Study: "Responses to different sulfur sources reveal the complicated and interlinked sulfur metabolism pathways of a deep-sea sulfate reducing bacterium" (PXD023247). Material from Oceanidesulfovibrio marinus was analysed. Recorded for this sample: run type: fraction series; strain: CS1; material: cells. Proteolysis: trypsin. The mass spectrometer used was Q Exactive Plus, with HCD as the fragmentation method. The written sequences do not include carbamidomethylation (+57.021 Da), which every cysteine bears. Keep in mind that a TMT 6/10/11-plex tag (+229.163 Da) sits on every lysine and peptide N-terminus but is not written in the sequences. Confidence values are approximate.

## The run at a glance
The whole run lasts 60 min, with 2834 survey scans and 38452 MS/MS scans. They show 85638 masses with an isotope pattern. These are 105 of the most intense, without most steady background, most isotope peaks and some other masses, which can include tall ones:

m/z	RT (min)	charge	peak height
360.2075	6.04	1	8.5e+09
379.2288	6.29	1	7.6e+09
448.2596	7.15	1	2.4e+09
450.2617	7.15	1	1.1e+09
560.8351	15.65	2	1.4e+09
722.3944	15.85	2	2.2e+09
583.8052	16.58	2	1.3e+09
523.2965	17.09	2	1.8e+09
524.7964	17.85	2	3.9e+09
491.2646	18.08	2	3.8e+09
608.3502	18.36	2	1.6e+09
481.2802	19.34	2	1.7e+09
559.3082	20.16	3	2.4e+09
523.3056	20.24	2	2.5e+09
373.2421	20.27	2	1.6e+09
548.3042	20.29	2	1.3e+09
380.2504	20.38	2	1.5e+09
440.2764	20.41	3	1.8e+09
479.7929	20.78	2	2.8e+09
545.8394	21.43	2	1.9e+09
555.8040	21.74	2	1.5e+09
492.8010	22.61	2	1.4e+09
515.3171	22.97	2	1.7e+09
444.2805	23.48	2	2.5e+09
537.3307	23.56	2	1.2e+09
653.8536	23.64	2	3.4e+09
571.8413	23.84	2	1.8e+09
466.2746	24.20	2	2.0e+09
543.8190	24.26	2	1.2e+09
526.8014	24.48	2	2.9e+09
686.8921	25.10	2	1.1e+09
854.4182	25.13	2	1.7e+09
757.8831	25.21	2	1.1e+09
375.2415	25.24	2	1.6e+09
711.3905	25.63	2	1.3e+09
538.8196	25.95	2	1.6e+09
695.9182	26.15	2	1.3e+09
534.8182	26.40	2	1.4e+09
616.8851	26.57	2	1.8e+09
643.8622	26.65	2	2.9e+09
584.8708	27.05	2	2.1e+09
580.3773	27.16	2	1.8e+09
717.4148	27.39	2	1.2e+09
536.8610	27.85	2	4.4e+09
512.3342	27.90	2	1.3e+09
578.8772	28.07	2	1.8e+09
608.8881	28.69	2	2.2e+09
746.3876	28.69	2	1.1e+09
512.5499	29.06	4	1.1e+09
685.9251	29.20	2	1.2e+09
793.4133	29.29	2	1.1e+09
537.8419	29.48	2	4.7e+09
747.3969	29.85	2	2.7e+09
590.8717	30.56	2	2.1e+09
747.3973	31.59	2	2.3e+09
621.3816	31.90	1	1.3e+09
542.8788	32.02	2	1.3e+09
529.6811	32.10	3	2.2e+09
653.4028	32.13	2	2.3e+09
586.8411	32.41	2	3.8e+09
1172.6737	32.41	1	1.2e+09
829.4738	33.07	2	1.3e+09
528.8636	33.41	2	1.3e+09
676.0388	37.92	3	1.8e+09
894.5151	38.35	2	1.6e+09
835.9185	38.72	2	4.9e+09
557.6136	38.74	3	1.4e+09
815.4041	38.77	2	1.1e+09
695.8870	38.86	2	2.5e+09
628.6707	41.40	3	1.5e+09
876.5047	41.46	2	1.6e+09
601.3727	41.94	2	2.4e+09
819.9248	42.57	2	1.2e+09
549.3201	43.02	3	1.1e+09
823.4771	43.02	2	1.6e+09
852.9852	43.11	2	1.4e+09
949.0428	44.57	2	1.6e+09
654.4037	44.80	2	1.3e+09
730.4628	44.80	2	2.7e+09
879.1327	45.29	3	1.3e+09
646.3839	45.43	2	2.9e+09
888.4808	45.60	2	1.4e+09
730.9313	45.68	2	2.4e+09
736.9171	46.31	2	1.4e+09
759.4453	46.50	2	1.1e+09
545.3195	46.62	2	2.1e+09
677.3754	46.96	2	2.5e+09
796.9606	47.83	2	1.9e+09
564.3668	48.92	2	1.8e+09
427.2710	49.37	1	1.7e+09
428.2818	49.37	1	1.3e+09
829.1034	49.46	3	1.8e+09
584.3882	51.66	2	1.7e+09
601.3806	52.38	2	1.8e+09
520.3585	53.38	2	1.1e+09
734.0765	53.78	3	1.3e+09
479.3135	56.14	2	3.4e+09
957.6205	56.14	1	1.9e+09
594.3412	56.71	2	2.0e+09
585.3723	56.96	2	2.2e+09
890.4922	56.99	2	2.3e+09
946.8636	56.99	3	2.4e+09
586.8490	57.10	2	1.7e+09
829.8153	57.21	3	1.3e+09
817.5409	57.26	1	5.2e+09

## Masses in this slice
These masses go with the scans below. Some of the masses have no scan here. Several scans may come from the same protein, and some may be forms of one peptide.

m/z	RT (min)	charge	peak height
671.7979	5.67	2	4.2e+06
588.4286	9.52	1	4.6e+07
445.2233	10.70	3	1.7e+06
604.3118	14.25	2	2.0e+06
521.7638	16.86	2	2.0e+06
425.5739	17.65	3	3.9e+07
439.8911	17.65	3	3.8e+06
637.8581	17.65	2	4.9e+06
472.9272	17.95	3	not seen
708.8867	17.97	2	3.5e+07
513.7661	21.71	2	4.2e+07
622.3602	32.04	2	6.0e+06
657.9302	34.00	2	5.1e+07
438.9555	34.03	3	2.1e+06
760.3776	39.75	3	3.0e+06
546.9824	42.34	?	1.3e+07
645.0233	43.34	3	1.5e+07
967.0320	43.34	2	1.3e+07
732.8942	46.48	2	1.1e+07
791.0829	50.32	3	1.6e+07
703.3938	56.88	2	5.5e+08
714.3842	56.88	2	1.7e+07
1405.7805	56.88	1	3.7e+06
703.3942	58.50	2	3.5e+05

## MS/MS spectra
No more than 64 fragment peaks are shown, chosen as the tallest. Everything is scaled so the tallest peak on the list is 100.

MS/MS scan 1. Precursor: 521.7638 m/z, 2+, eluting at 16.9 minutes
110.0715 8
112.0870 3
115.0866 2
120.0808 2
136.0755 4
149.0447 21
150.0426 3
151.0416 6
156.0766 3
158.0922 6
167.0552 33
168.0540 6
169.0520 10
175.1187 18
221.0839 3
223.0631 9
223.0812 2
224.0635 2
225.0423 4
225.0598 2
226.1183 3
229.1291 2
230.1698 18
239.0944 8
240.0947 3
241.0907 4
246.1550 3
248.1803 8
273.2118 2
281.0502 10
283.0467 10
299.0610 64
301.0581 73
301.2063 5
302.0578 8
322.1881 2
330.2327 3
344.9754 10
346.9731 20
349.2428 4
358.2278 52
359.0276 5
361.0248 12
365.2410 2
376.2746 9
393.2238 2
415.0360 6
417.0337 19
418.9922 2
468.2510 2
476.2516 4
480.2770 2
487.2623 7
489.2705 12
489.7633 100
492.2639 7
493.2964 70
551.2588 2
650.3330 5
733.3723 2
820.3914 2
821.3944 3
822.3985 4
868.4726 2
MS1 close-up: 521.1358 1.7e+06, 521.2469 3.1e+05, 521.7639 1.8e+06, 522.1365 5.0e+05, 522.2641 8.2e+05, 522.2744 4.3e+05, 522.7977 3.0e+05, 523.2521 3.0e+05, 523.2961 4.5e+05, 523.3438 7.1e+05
Shortlist:
1. FDTGM[+15.9949]AR (fairly confident, 90%)
Source protein: Alanine racemase (alr, A0ABX6NIQ9)
Fragment annotation: 489.7633: prec-CH4SO++; 175.1187: y1+; 230.1698: cleaved tag; 487.2623: y5-CH4SO+; 492.2639: b2+; 158.0922: y1-NH3+; 650.3330: b4+; 349.2428: a1+; 112.0870: Imm-R-NH3; 246.1550: y2+; 733.3723: b5-CH4SO+; 120.0808: Imm-F; 551.2588: y5+; 229.1291: y2-NH3+

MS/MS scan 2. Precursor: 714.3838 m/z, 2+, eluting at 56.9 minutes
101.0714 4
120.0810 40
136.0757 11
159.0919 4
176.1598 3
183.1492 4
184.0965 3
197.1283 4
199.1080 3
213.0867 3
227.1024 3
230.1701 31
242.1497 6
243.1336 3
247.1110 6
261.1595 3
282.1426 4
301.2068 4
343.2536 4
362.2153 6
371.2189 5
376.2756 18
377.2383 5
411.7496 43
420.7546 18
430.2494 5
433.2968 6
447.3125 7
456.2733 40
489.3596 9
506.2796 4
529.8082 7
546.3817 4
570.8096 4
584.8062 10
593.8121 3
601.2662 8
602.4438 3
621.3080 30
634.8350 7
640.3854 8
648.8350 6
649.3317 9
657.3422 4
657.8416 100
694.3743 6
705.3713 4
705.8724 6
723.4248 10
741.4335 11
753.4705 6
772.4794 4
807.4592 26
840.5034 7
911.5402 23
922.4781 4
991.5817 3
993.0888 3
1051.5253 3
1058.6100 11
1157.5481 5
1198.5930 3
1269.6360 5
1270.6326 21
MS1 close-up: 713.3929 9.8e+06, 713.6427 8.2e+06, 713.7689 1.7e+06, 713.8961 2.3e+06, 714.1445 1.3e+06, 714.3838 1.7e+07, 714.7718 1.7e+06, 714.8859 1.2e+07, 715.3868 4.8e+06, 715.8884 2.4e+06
Shortlist: unknown

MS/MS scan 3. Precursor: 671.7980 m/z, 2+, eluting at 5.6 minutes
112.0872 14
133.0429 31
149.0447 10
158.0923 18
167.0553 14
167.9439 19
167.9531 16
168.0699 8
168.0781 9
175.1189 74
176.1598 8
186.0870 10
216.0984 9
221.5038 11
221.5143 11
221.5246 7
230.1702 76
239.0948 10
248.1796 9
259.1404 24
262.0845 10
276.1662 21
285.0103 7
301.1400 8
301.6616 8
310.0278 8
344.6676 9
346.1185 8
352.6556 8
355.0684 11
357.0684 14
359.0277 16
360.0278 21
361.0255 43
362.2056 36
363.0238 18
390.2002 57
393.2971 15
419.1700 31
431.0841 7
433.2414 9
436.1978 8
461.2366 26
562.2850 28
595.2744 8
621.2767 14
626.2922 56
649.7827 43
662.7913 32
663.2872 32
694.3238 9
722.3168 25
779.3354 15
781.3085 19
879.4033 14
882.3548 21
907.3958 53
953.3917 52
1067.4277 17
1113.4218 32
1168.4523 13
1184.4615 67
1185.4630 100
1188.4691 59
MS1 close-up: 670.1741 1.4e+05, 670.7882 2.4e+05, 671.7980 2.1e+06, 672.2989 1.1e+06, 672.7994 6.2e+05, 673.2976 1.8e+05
Shortlist:
1. CATCGQCTR (confident, 99%)
Source protein: (Fe-S)-binding protein (DQK91_07080, A0A6P1ZIN7)
Fragment annotation: 230.1702: cleaved tag; 175.1189: y1+; 390.2002: b1+; 907.3958: b6+; 953.3917: y8+; 362.2056: a1+; 663.2872: prec-NH3++; 662.7913: prec-H2O++; 419.1700: y3-NH3+; 133.0429: Imm-C(cam); 562.2850: b3+; 461.2366: b2+; 722.3168: b4+; 259.1404: y2-NH3+; 882.3548: y7+; 276.1662: y2+; 781.3085: y6+; 158.0923: y1-NH3+; 1067.4277: b7+; 779.3354: b5+; 112.0872: Imm-R-NH3; 621.2767: y5+; 879.4033: a6+; 186.0870: internal GQ; 262.0845: internal TC; 694.3238: a4+; 433.2414: a2+; 436.1978: y3+; 346.1185: internal CGQ

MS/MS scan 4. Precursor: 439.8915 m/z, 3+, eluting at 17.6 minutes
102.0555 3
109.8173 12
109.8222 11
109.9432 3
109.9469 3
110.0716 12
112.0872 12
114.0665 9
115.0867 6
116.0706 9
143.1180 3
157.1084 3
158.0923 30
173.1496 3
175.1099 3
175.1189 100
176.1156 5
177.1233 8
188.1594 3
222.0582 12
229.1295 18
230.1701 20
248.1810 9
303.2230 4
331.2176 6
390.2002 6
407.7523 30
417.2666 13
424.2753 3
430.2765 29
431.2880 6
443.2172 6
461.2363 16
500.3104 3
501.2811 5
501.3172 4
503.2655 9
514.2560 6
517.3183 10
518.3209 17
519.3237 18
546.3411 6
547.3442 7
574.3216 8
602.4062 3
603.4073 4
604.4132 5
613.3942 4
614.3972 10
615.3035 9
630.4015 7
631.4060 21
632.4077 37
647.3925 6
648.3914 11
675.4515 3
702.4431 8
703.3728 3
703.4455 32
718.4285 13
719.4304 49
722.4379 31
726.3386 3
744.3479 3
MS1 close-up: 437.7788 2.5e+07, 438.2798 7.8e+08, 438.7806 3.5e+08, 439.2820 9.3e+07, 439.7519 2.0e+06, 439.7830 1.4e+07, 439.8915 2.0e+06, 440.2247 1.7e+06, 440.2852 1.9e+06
Shortlist:
1. CALETAMHR (confident, 99%)
Source protein: Adenylyl-sulfate kinase (DQK91_09400, A0A6P1ZGY6)
Fragment annotation: 175.1189: y1+; 158.0923: y1-NH3+; 230.1701: cleaved tag; 461.2363: b2+; 110.0716: Imm-H; 112.0872: Imm-R-NH3; 615.3035: y5+; 574.3216: b3+; 514.2560: y4+; 443.2172: y3+; 390.2002: b1+; 703.3728: b4+; 157.1084: y1-H2O+; 726.3386: y6-H2O+; 744.3479: y6+; 102.0555: Imm-E

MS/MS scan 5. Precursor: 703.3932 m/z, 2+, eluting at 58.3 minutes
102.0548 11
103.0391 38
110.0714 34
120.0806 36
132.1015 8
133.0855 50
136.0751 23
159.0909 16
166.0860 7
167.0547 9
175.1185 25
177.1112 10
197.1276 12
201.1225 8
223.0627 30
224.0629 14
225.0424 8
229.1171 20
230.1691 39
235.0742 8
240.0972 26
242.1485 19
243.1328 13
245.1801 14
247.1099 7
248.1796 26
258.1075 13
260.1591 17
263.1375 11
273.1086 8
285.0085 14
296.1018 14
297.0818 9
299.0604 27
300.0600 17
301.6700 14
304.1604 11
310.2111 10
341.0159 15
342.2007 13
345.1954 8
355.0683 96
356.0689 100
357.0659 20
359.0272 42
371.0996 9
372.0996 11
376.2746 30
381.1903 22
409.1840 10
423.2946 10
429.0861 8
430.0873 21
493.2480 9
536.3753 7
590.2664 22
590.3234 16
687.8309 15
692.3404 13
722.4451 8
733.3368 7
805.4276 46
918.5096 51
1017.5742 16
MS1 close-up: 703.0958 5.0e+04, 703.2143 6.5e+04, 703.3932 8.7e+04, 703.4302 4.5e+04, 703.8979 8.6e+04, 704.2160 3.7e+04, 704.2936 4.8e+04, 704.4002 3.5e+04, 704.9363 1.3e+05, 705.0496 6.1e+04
Shortlist:
1. FEDALLVEQI (confident, 99%)
Source protein: Uncharacterized protein (DQK91_11690, A0A6P1ZI58)
Fragment annotation: 918.5096: b6+; 805.4276: b5+; 230.1691: cleaved tag; 120.0806: Imm-F; 242.1485: y2-H2O+; 260.1591: y2+; 1017.5742: b7+; 243.1328: y2-NH3+; 692.3404: b4+; 102.0548: Imm-E; 132.1015: y1+

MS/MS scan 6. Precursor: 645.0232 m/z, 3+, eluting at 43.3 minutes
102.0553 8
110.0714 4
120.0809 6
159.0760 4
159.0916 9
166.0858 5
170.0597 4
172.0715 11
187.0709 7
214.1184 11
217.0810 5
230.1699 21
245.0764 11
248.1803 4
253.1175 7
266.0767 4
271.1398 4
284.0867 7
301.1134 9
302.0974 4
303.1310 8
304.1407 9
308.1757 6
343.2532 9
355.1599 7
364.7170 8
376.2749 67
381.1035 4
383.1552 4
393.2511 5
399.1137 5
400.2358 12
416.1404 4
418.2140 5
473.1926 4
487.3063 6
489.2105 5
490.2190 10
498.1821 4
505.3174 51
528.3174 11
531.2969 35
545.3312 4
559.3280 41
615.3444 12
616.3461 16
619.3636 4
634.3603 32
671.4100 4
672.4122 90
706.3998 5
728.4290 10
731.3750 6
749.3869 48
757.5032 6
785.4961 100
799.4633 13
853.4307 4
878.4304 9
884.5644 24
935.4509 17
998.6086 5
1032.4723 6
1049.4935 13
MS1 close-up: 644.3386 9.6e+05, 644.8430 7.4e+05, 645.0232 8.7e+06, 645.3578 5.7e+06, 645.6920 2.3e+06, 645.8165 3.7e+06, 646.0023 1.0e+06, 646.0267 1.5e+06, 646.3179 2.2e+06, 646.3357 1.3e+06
Shortlist:
1. ITDLIVNGEDEEK (confident, 99%)
Source protein: PilT/PilU family type 4a pilus ATPase (DQK91_14980, A0A6P1ZDQ2)
Fragment annotation: 785.4961: b5+; 672.4122: b4+; 376.2749: y1+; 505.3174: y2+; 749.3869: y4+; 559.3280: b3+; 634.3603: y3+; 884.5644: b6+; 230.1699: cleaved tag; 935.4509: y6+; 616.3461: y3-H2O+; 1049.4935: y7+; 245.0764: internal ED; 214.1184: internal VN; 172.0715: internal NG; 301.1134: internal NGE; 343.2532: b1+; 878.4304: y5+; 102.0553: Imm-E; 187.0709: internal GE; 284.0867: internal GED-H2O; 731.3750: y4-H2O+; 487.3063: y2-H2O+; 757.5032: a5+; 1032.4723: y7-NH3+; 217.0810: internal TD; 998.6086: b7+; 416.1404: internal NGED; 271.1398: internal VNG; 159.0760: internal GE-CO; 302.0974: internal GED

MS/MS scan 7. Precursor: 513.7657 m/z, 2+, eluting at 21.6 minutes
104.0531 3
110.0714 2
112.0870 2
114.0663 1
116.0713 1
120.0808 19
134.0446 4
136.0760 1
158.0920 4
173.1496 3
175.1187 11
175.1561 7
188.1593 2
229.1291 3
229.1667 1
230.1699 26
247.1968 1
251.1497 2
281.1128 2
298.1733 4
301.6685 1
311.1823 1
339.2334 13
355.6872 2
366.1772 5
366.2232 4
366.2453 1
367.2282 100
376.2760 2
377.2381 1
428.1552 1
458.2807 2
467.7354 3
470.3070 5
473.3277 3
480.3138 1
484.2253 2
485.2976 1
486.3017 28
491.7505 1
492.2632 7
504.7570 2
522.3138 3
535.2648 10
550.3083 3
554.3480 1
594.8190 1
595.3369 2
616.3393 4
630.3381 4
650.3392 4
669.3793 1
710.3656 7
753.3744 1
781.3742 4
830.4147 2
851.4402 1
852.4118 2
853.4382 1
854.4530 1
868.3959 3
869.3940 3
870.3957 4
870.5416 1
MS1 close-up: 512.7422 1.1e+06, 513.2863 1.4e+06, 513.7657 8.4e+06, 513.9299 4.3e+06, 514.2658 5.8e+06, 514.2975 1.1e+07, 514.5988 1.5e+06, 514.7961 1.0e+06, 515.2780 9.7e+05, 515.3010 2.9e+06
Against scan 1, this peptide measures about 16.00 Da lighter. Recurring here: that scan's b2+, b4+ and y1+. Moved by the same mass: that scan's y5+ to 535.2648.
Shortlist:
1. FDTGMAR (confident, 99%)
Source protein: Alanine racemase (alr, A0ABX6NIQ9)
Fragment annotation: 230.1699: cleaved tag; 120.0808: Imm-F; 175.1187: y1+; 535.2648: y5+; 492.2632: b2+; 781.3742: b5+; 650.3392: b4+; 158.0920: y1-NH3+; 229.1291: y2-NH3+; 104.0531: Imm-M; 852.4118: b6+; 504.7570: prec-H2O++; 112.0870: Imm-R-NH3; 377.2381: b1+; 753.3744: a5+

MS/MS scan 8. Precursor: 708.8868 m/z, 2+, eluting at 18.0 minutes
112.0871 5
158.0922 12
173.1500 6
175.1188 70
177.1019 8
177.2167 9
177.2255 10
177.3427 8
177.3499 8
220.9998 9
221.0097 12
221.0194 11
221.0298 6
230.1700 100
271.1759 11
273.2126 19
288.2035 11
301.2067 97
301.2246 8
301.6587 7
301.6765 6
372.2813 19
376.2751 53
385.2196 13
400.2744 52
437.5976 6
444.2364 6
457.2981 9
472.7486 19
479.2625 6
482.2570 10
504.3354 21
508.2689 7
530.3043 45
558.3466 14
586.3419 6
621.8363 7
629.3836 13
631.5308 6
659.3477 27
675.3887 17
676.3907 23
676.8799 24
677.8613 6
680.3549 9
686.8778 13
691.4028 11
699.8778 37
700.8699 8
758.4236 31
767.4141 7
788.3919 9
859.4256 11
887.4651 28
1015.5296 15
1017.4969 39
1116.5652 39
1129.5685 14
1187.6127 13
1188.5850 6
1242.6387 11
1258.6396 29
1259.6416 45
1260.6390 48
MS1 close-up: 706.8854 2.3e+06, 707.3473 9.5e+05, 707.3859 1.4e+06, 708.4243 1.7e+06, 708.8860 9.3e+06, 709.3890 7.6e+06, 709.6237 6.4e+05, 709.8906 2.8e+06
Shortlist:
1. AVGTAEEGANLR (confident, 99%)
Source protein: Alanine racemase (alr, A0ABX6NIQ9)
Fragment annotation: 230.1700: cleaved tag; 301.2067: b1+; 175.1188: y1+; 400.2744: b2+; 530.3043: y5+; 1017.4969: y10+; 1116.5652: y11+; 699.8778: prec-H2O++; 758.4236: b6+; 887.4651: b7+; 659.3477: y6+; 372.2813: a2+; 273.2126: a1+; 1015.5296: b9+; 558.3466: b4+; 1129.5685: b10+; 385.2196: y3-NH3+; 629.3836: b5+; 158.0922: y1-NH3+; 271.1759: y2-NH3+; 859.4256: y8+; 288.2035: y2+; 788.3919: y7+; 457.2981: b3+; 112.0871: Imm-R-NH3

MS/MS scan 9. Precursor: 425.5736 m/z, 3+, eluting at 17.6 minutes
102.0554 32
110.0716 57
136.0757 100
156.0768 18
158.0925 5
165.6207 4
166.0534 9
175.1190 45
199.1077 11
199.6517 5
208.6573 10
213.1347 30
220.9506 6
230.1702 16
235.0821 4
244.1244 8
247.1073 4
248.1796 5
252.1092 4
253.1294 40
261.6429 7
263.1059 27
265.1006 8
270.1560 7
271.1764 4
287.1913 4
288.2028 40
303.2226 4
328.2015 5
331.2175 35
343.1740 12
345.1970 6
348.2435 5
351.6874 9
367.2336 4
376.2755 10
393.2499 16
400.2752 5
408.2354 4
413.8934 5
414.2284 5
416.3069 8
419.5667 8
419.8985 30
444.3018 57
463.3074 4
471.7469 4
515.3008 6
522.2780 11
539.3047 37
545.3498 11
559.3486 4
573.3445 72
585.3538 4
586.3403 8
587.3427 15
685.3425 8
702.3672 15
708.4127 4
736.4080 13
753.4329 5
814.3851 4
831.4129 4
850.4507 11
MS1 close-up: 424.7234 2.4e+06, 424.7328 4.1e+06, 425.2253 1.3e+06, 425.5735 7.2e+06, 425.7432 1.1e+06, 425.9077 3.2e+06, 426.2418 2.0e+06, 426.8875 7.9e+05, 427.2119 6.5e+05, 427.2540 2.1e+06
Shortlist:
1. TIEYNHLR (confident, 99%)
Source protein: Alanine racemase (alr, A0ABX6NIQ9)
Fragment annotation: 136.0757: Imm-Y; 573.3445: b3+; 444.3018: b2+; 110.0716: Imm-H; 175.1190: y1+; 288.2028: y2+; 539.3047: y4+; 331.2175: b1+; 102.0554: Imm-E; 419.8985: prec-NH3+++; 213.1347: y3++; 230.1702: cleaved tag; 702.3672: y5+; 736.4080: b4+; 343.1740: y5-NH3++; 522.2780: y4-NH3+; 545.3498: a3+; 850.4507: b5+; 351.6874: y5++; 416.3069: a2+; 685.3425: y5-NH3+; 419.5667: prec-H2O+++; 261.6429: y4-NH3++; 270.1560: y4++; 158.0925: y1-NH3+; 271.1764: y2-NH3+; 831.4129: y6+; 708.4127: a4+; 303.2226: a1+; 408.2354: y3-NH3+; 252.1092: internal NH; 814.3851: y6-NH3+

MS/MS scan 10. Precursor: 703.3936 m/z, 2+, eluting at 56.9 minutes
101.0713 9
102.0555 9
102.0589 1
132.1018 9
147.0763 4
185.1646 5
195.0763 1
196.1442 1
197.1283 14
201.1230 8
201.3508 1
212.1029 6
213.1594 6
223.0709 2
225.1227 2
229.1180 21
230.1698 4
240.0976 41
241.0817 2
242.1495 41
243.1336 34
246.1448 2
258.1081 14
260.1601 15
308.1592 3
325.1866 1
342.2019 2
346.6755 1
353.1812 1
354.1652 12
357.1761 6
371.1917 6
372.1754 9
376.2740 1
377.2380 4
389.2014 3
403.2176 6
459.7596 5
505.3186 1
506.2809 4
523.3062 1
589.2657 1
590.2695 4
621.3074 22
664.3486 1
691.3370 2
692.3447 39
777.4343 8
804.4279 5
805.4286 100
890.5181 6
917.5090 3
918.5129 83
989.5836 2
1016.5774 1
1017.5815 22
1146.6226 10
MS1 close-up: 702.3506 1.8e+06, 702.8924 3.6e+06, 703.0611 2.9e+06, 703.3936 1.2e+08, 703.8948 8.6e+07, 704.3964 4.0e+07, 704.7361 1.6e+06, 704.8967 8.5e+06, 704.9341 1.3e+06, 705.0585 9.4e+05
Same precursor as scan 5. Recurring here: scan 5's b4+, b5+, b6+, b7+, y1+ and y2+.
Shortlist:
1. FEDALLVEQI (confident, 99%)
Source protein: Uncharacterized protein (DQK91_11690, A0A6P1ZI58)
Fragment annotation: 805.4286: b5+; 918.5129: b6+; 240.0976: internal EQ-H2O; 242.1495: y2-H2O+; 692.3447: b4+; 243.1336: y2-NH3+; 621.3074: b3+; 1017.5815: b7+; 229.1180: internal VE; 260.1601: y2+; 258.1081: internal EQ; 1146.6226: b8+; 372.1754: y3-NH3+; 132.1018: y1+; 101.0713: Imm-Q; 102.0555: Imm-E; 201.1230: internal VE-CO; 777.4343: a5+; 371.1917: y3-H2O+; 213.1594: internal LV; 357.1761: internal VEQ; 890.5181: a6+; 185.1646: internal LV-CO; 506.2809: b2+; 230.1698: cleaved tag; 377.2380: b1+; 389.2014: y3+; 342.2019: internal LVE; 989.5836: a7+; 664.3486: a4+

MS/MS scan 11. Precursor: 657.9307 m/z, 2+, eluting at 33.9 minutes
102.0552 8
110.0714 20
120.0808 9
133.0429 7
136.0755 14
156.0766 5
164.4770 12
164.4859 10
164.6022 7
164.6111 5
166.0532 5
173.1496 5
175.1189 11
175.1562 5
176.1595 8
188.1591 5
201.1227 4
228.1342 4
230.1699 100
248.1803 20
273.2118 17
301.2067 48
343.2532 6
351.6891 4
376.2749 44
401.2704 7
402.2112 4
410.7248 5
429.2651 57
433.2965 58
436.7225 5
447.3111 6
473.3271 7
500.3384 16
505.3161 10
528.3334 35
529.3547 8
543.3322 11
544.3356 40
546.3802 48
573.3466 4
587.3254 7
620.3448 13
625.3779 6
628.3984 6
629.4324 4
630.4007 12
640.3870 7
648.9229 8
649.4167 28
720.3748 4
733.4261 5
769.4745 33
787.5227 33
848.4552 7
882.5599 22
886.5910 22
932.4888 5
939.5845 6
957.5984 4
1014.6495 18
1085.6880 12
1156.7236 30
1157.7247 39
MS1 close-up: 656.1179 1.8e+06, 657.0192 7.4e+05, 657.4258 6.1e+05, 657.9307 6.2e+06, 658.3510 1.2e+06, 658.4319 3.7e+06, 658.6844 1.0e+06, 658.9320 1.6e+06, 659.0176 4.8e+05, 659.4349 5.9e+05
Shortlist:
1. AQVQILGK (confident, 99%)
Source protein: Alanine racemase (alr, A0ABX6NIQ9)
Fragment annotation: 230.1699: cleaved tag; 433.2965: y2+; 429.2651: b2+; 546.3802: y3+; 301.2067: b1+; 376.2749: y1+; 528.3334: b3+; 787.5227: y5+; 769.4745: b5+; 649.4167: prec-NH3++; 886.5910: y6+; 882.5599: b6+; 1014.6495: y7+; 273.2118: a1+; 500.3384: a3+; 529.3547: y3-NH3+; 648.9229: prec-H2O++; 401.2704: a2+; 939.5845: b7+; 228.1342: internal QV

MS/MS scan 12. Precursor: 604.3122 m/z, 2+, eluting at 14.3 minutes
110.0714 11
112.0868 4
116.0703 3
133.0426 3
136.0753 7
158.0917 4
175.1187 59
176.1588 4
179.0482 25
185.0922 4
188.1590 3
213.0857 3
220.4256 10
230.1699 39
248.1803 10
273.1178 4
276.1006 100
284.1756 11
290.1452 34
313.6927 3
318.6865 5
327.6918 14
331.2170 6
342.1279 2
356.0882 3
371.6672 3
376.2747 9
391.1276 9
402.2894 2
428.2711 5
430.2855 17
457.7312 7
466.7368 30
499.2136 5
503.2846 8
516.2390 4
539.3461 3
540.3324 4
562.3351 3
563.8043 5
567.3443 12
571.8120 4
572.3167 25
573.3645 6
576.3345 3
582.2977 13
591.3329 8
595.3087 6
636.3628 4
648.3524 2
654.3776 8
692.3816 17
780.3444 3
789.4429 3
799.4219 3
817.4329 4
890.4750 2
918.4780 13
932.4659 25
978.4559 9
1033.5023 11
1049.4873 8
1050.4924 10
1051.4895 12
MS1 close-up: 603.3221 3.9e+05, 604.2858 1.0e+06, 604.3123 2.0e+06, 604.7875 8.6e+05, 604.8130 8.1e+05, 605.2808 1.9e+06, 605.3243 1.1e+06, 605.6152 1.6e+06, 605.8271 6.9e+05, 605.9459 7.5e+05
Shortlist:
1. PTYTPEDR (confident, 99%)
Source protein: Adenylyl-sulfate kinase (DQK91_09400, A0A6P1ZGY6)
Fragment annotation: 175.1187: y1+; 230.1699: cleaved tag; 290.1452: y2+; 692.3816: b4+; 918.4780: b6+; 1033.5023: b7+; 591.3329: b3+; 136.0753: Imm-Y; 595.3087: prec-H2O++; 499.2136: y4-NH3+; 428.2711: b2+; 273.1178: y2-NH3+; 158.0917: y1-NH3+; 516.2390: y4+; 112.0868: Imm-R-NH3; 780.3444: y6+; 789.4429: b5+; 342.1279: internal PED; 890.4750: a6+

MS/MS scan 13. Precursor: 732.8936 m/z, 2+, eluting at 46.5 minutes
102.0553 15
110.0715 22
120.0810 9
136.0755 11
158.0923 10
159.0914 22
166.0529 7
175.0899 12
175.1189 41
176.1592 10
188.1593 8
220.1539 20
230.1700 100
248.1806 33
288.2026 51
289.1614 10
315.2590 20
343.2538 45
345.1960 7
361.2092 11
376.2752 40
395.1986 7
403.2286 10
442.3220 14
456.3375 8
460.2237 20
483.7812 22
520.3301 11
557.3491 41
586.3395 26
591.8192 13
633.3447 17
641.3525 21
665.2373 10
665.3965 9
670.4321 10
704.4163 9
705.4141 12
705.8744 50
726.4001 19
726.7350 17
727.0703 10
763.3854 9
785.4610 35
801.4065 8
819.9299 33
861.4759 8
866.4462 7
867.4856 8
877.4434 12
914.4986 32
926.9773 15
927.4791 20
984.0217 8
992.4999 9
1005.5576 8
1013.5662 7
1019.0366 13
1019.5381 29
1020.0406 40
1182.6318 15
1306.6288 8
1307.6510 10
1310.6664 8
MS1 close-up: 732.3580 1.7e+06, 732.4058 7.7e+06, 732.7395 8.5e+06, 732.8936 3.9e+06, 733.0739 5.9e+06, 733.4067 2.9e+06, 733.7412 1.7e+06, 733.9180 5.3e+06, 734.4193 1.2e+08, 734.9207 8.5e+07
Shortlist: no confident match

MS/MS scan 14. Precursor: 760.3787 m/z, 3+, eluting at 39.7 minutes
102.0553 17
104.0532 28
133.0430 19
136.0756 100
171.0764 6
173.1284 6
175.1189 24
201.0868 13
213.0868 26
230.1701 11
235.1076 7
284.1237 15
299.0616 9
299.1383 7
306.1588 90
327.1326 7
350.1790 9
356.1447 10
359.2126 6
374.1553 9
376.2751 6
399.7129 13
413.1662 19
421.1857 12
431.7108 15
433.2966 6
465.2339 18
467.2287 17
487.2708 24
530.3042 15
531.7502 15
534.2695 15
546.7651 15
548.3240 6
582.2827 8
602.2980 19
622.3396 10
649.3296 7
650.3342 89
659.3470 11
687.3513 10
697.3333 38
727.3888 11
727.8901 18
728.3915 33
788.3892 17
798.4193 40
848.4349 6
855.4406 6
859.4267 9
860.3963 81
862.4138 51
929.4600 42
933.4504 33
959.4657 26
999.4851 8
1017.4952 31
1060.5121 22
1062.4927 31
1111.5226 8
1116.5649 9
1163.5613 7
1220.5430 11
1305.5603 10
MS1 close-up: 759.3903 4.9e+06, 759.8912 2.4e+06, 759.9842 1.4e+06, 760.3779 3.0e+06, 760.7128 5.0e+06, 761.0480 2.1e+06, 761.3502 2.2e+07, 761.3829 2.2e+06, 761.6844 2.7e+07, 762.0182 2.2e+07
Against scan 8, this peptide measures about 862.36 Da heavier. Recurring here: that scan's y1+, y5+, y6+, y7+, y8+, y10+ and y11+. Shifted by that mass: scan 8's b1+ to 1163.5613 (b9+ here).
Shortlist:
1. EGGEPVMYAVGTAEEGANLR (confident, 99%)
Source protein: Alanine racemase (alr, A0ABX6NIQ9)
Fragment annotation: 136.0756: Imm-Y; 929.4600: b7+; 798.4193: b6+; 1017.4952: y10+; 104.0532: Imm-M; 175.1189: y1+; 602.2980: b4+; 102.0553: Imm-E; 788.3892: y7+; 530.3042: y5+; 284.1237: internal GEP; 659.3470: y6+; 230.1701: cleaved tag; 859.4267: y8+; 1116.5649: y11+; 999.4851: y10-H2O+; 1163.5613: b9+; 359.2126: b1+
Likely also present: EQYPDAECTVYYIDMR/3 at m/z 761.35, with 306.1588: y2+; 421.1857: y3+; 487.2708: b2+; 534.2695: y4+; 650.3342: b3+; 697.3333: y5+; 860.3963: y6+; 862.4138: b5+; 933.4504: b6+; 959.4657: y7+; 1060.5121: y8+; 1062.4927: b7+; 1220.5430: y9+

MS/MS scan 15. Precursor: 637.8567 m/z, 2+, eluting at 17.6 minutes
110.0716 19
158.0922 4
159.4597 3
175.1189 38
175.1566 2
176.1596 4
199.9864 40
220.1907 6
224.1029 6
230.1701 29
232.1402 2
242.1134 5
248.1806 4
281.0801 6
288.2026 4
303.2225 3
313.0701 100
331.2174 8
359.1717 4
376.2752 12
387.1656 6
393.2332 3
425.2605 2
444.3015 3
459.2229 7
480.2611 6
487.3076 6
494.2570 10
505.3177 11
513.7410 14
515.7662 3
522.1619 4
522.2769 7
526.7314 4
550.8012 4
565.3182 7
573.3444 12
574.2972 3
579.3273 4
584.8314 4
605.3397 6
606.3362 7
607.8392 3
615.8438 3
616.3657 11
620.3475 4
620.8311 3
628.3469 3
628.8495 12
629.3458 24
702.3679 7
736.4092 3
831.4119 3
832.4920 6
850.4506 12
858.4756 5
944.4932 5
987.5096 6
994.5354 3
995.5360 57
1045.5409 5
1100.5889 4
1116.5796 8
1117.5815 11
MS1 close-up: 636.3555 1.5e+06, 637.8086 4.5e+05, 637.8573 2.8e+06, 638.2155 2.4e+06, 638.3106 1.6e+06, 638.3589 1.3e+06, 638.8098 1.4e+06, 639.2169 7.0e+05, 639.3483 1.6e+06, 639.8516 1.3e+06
Same neutral mass as scan 9, in a different charge state and at about the same time. Shared peaks include scan 9's b2+, b3+, b4+, b5+, y1+, y2+, y5+ and y6+.
Shortlist:
1. TIEYNHLR (confident, 99%)
Source protein: Alanine racemase (alr, A0ABX6NIQ9)
Fragment annotation: 175.1189: y1+; 230.1701: cleaved tag; 629.3458: prec-NH3++; 110.0716: Imm-H; 628.8495: prec-H2O++; 573.3444: b3+; 850.4506: b5+; 494.2570: b6++; 331.2174: b1+; 702.3679: y5+; 522.2769: y4-NH3+; 987.5096: b6+; 944.4932: y7+; 288.2026: y2+; 158.0922: y1-NH3+; 1100.5889: b7+; 550.8012: b7++; 831.4119: y6+; 736.4092: b4+; 444.3015: b2+; 303.2225: a1+; 425.2605: y3+

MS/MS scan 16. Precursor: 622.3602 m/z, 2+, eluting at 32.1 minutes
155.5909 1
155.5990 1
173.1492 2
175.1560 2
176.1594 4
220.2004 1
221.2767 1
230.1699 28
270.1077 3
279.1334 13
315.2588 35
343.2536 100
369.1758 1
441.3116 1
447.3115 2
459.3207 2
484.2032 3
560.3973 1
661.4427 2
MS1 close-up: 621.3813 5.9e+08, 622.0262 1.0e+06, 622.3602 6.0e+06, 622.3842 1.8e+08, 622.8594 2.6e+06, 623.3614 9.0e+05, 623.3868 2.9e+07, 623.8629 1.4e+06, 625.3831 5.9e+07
Shortlist: not identified

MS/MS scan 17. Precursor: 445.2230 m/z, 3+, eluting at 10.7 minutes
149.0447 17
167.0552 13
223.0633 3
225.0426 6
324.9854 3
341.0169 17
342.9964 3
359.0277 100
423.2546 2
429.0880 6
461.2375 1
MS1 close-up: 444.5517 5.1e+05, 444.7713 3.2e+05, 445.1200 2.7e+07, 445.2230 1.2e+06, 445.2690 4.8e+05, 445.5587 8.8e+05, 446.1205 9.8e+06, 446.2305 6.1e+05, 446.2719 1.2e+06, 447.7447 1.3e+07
Shortlist:
1. CALETAM[+15.9949]HR (tentative, 60%)
2. other (tentative, 40%)
Source protein: Adenylyl-sulfate kinase (DQK91_09400, A0A6P1ZGY6), if the peptide is right
Fragment annotation: 461.2375: b2+

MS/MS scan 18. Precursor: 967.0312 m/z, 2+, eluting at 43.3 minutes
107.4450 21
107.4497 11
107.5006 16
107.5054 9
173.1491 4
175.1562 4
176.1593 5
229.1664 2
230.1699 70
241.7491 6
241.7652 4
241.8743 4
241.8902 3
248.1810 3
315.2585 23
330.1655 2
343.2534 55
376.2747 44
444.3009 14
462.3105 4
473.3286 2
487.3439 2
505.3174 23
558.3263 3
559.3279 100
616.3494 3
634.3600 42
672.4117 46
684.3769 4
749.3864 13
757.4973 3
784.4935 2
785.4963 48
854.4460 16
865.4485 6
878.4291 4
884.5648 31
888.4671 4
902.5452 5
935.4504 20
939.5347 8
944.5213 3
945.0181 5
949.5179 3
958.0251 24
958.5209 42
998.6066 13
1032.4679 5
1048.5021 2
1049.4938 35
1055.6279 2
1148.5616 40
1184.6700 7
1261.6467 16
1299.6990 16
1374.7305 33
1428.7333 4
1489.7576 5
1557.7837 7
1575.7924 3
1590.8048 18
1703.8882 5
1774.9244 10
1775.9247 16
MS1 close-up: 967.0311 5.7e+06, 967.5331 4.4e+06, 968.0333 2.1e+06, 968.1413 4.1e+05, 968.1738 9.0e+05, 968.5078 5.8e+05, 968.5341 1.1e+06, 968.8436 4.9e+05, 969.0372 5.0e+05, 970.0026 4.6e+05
The same neutral mass as scan 6, in a different charge state and at about the same time. The peaks in common include scan 6's b7+, y1+, y2+, y3+, y4+, y5+, y6+ and y7+.
Shortlist:
1. ITDLIVNGEDEEK (confident, 99%)
Source protein: PilT/PilU family type 4a pilus ATPase (DQK91_14980, A0A6P1ZDQ2)
Fragment annotation: 559.3279: b3+; 230.1699: cleaved tag; 343.2534: b1+; 785.4963: b5+; 672.4117: b4+; 376.2747: y1+; 958.5209: prec-NH3++; 634.3600: y3+; 1148.5616: y8+; 1049.4938: y7+; 1374.7305: y10+; 884.5648: b6+; 958.0251: prec-H2O++; 505.3174: y2+; 315.2585: a1+; 935.4504: y6+; 1590.8048: y12+; 1261.6467: y9+; 1299.6990: b10+; 444.3009: b2+; 998.6066: b7+; 749.3864: y4+; 1557.7837: b12+; 1184.6700: b9+; 1489.7576: y11+; 1032.4679: y7-NH3+; 878.4291: y5+; 1428.7333: b11+; 757.4973: a5+; 616.3494: y3-H2O+; 1055.6279: b8+; 330.1655: internal TDL

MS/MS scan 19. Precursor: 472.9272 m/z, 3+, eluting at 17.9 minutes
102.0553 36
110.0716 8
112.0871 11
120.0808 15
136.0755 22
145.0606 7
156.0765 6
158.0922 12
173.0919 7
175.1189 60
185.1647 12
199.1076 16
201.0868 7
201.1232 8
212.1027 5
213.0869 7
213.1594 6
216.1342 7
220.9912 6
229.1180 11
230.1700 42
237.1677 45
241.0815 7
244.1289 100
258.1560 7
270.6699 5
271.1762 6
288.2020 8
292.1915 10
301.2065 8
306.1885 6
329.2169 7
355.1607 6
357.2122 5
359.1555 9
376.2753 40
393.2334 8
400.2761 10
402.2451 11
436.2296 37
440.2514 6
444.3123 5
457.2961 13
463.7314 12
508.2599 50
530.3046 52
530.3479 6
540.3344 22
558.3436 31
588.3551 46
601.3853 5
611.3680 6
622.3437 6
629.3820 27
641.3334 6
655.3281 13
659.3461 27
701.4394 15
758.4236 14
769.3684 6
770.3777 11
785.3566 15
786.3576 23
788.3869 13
Same neutral mass as scan 8, at another charge and at about the same time. The peaks in common include scan 8's b4+, b5+, b6+, y1+, y2+, y5+, y6+ and y7+.
Shortlist:
1. AVGTAEEGANLR (confident, 99%)
Source protein: Alanine racemase (alr, A0ABX6NIQ9)
Fragment annotation: 175.1189: y1+; 530.3046: y5+; 230.1700: cleaved tag; 102.0553: Imm-E; 558.3436: b4+; 659.3461: y6+; 629.3820: b5+; 540.3344: b4-H2O+; 758.4236: b6+; 788.3869: y7+; 457.2961: b3+; 158.0922: y1-NH3+; 402.2451: y3+; 770.3777: y7-H2O+; 112.0871: Imm-R-NH3; 400.2761: b2+; 359.1555: internal GTAE; 301.2065: b1+; 288.2020: y2+; 530.3479: a4+; 271.1762: y2-NH3+; 641.3334: y6-H2O+; 611.3680: b5-H2O+; 601.3853: a5+

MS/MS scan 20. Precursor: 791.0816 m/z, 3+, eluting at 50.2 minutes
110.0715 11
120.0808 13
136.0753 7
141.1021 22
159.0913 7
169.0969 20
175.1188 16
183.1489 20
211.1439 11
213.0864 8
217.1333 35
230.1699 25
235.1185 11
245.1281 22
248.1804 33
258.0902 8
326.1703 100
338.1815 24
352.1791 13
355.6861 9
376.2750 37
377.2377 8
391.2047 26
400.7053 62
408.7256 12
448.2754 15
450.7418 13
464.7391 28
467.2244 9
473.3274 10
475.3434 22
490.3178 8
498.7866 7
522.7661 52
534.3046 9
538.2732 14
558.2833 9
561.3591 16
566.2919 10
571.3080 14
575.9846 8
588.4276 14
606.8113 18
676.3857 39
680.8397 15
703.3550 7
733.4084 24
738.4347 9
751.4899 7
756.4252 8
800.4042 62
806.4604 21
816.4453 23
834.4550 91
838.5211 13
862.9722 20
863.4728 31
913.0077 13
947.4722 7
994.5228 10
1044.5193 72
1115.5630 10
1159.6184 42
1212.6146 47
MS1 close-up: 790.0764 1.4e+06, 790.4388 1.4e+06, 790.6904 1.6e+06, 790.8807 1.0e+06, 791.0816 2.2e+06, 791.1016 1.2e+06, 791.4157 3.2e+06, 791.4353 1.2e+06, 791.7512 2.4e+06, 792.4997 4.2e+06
Shortlist:
1. FALDGTPLDPAPFPHVEYR (confident, 99%)
Source protein: Phytase-like domain-containing protein (E8L03_18070, A0ABX6NKG5)
Fragment annotation: 326.1703: internal PLD; 834.4550: b6+; 1044.5193: y8+; 400.7053: y6++; 800.4042: y6+; 522.7661: y8++; 1212.6146: y10+; 1159.6184: b9+; 676.3857: b4+; 217.1333: internal PF-CO; 230.1699: cleaved tag; 338.1815: y2+; 733.4084: b5+; 816.4453: b6-H2O+; 245.1281: internal PF; 141.1021: internal PA-CO; 806.4604: a6+; 169.0969: internal PA; 183.1489: internal PL-CO; 606.8113: y10++; 175.1188: y1+; 561.3591: b3+; 448.2754: b2+; 120.0808: Imm-F; 352.1791: y5++; 211.1439: internal PL; 110.0715: Imm-H; 235.1185: internal PH; 1115.5630: y9+; 566.2919: y4+; 467.2244: y3+; 558.2833: y9++; 377.2377: b1+; 213.0864: internal DP; 136.0753: Imm-Y; 703.3550: y5+; 947.4722: y7+

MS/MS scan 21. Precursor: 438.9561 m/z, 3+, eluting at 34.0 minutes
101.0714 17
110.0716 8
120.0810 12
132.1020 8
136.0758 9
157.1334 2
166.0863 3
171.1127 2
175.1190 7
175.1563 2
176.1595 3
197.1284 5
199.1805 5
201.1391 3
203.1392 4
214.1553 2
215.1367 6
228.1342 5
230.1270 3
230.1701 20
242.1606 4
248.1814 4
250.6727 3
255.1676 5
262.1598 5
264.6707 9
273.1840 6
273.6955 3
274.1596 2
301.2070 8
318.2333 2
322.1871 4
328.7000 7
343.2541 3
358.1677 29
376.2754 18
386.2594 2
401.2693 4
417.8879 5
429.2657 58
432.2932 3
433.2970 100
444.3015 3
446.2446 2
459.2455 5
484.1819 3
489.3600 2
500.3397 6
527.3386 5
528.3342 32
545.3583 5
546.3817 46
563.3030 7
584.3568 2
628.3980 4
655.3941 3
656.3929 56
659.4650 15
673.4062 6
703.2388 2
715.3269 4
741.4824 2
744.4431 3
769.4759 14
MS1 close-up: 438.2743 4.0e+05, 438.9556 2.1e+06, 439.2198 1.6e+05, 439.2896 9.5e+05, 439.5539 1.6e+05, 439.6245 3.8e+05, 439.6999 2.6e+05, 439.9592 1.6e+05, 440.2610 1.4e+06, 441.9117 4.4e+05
Same neutral mass as scan 11, at another charge and at about the same time. Recurring here: that scan's b1+, b2+, b3+, b5+, y1+, y2+ and y3+.
Shortlist:
1. AQVQILGK (confident, 99%)
Source protein: Alanine racemase (alr, A0ABX6NIQ9)
Fragment annotation: 433.2970: y2+; 429.2657: b2+; 656.3929: b4+; 546.3817: y3+; 528.3342: b3+; 230.1701: cleaved tag; 376.2754: y1+; 101.0714: Imm-Q; 659.4650: y4+; 769.4759: b5+; 301.2070: b1+; 500.3397: a3+; 228.1342: internal QV; 628.3980: a4+; 401.2693: a2+; 273.6955: y3++; 741.4824: a5+; 171.1127: internal LG

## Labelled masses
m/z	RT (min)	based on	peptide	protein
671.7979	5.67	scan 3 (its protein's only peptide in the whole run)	CATCGQCTR	(Fe-S)-binding protein (A0A6P1ZIN7) (rests on one peptide)
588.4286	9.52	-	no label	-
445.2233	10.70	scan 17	CALETAM[+15.9949]HR (uncertain)	Adenylyl-sulfate kinase (A0A6P1ZGY6), if the peptide is right
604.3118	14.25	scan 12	PTYTPEDR	Adenylyl-sulfate kinase (A0A6P1ZGY6)
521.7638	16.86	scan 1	FDTGM[+15.9949]AR	alr
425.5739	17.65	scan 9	TIEYNHLR	alr
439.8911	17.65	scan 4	CALETAMHR	Adenylyl-sulfate kinase (A0A6P1ZGY6)
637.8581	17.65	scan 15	TIEYNHLR	alr
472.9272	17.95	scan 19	AVGTAEEGANLR	alr
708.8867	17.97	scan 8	AVGTAEEGANLR	alr
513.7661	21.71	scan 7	FDTGMAR	alr
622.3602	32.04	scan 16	no label	-
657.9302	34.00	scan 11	AQVQILGK	alr
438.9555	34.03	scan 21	AQVQILGK	alr
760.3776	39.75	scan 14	EGGEPVMYAVGTAEEGANLR	alr
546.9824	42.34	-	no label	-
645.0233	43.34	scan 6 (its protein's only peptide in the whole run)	ITDLIVNGEDEEK	PilT/PilU family type 4a pilus ATPase (A0A6P1ZDQ2) (rests on one peptide)
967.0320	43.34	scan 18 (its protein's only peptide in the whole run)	ITDLIVNGEDEEK	PilT/PilU family type 4a pilus ATPase (A0A6P1ZDQ2) (rests on one peptide)
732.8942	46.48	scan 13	no label	-
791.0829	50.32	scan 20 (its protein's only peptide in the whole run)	FALDGTPLDPAPFPHVEYR	Phytase-like domain-containing protein (A0ABX6NKG5) (rests on one peptide)
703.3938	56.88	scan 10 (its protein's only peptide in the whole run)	FEDALLVEQI	Uncharacterized protein (A0A6P1ZI58) (rests on one peptide)
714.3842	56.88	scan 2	no label	-
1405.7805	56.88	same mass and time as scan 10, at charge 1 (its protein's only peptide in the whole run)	FEDALLVEQI	Uncharacterized protein (A0A6P1ZI58) (rests on one peptide)
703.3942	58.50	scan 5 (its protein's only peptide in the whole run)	FEDALLVEQI	Uncharacterized protein (A0A6P1ZI58) (rests on one peptide)

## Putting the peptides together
- Scans 1, 7, 8, 9, 11, 14, 15, 19 and 21: 5 peptides of Alanine racemase (alr, A0ABX6NIQ9). These scans cover residues 2-9, 61-80, 138-144 and 307-314 of its 396 residues.
- Scans 4 and 12: 2 peptides of Adenylyl-sulfate kinase (DQK91_09400, A0A6P1ZGY6). These scans cover residues 54-61 and 111-119 of its 201 residues. Scan 17 may belong here too.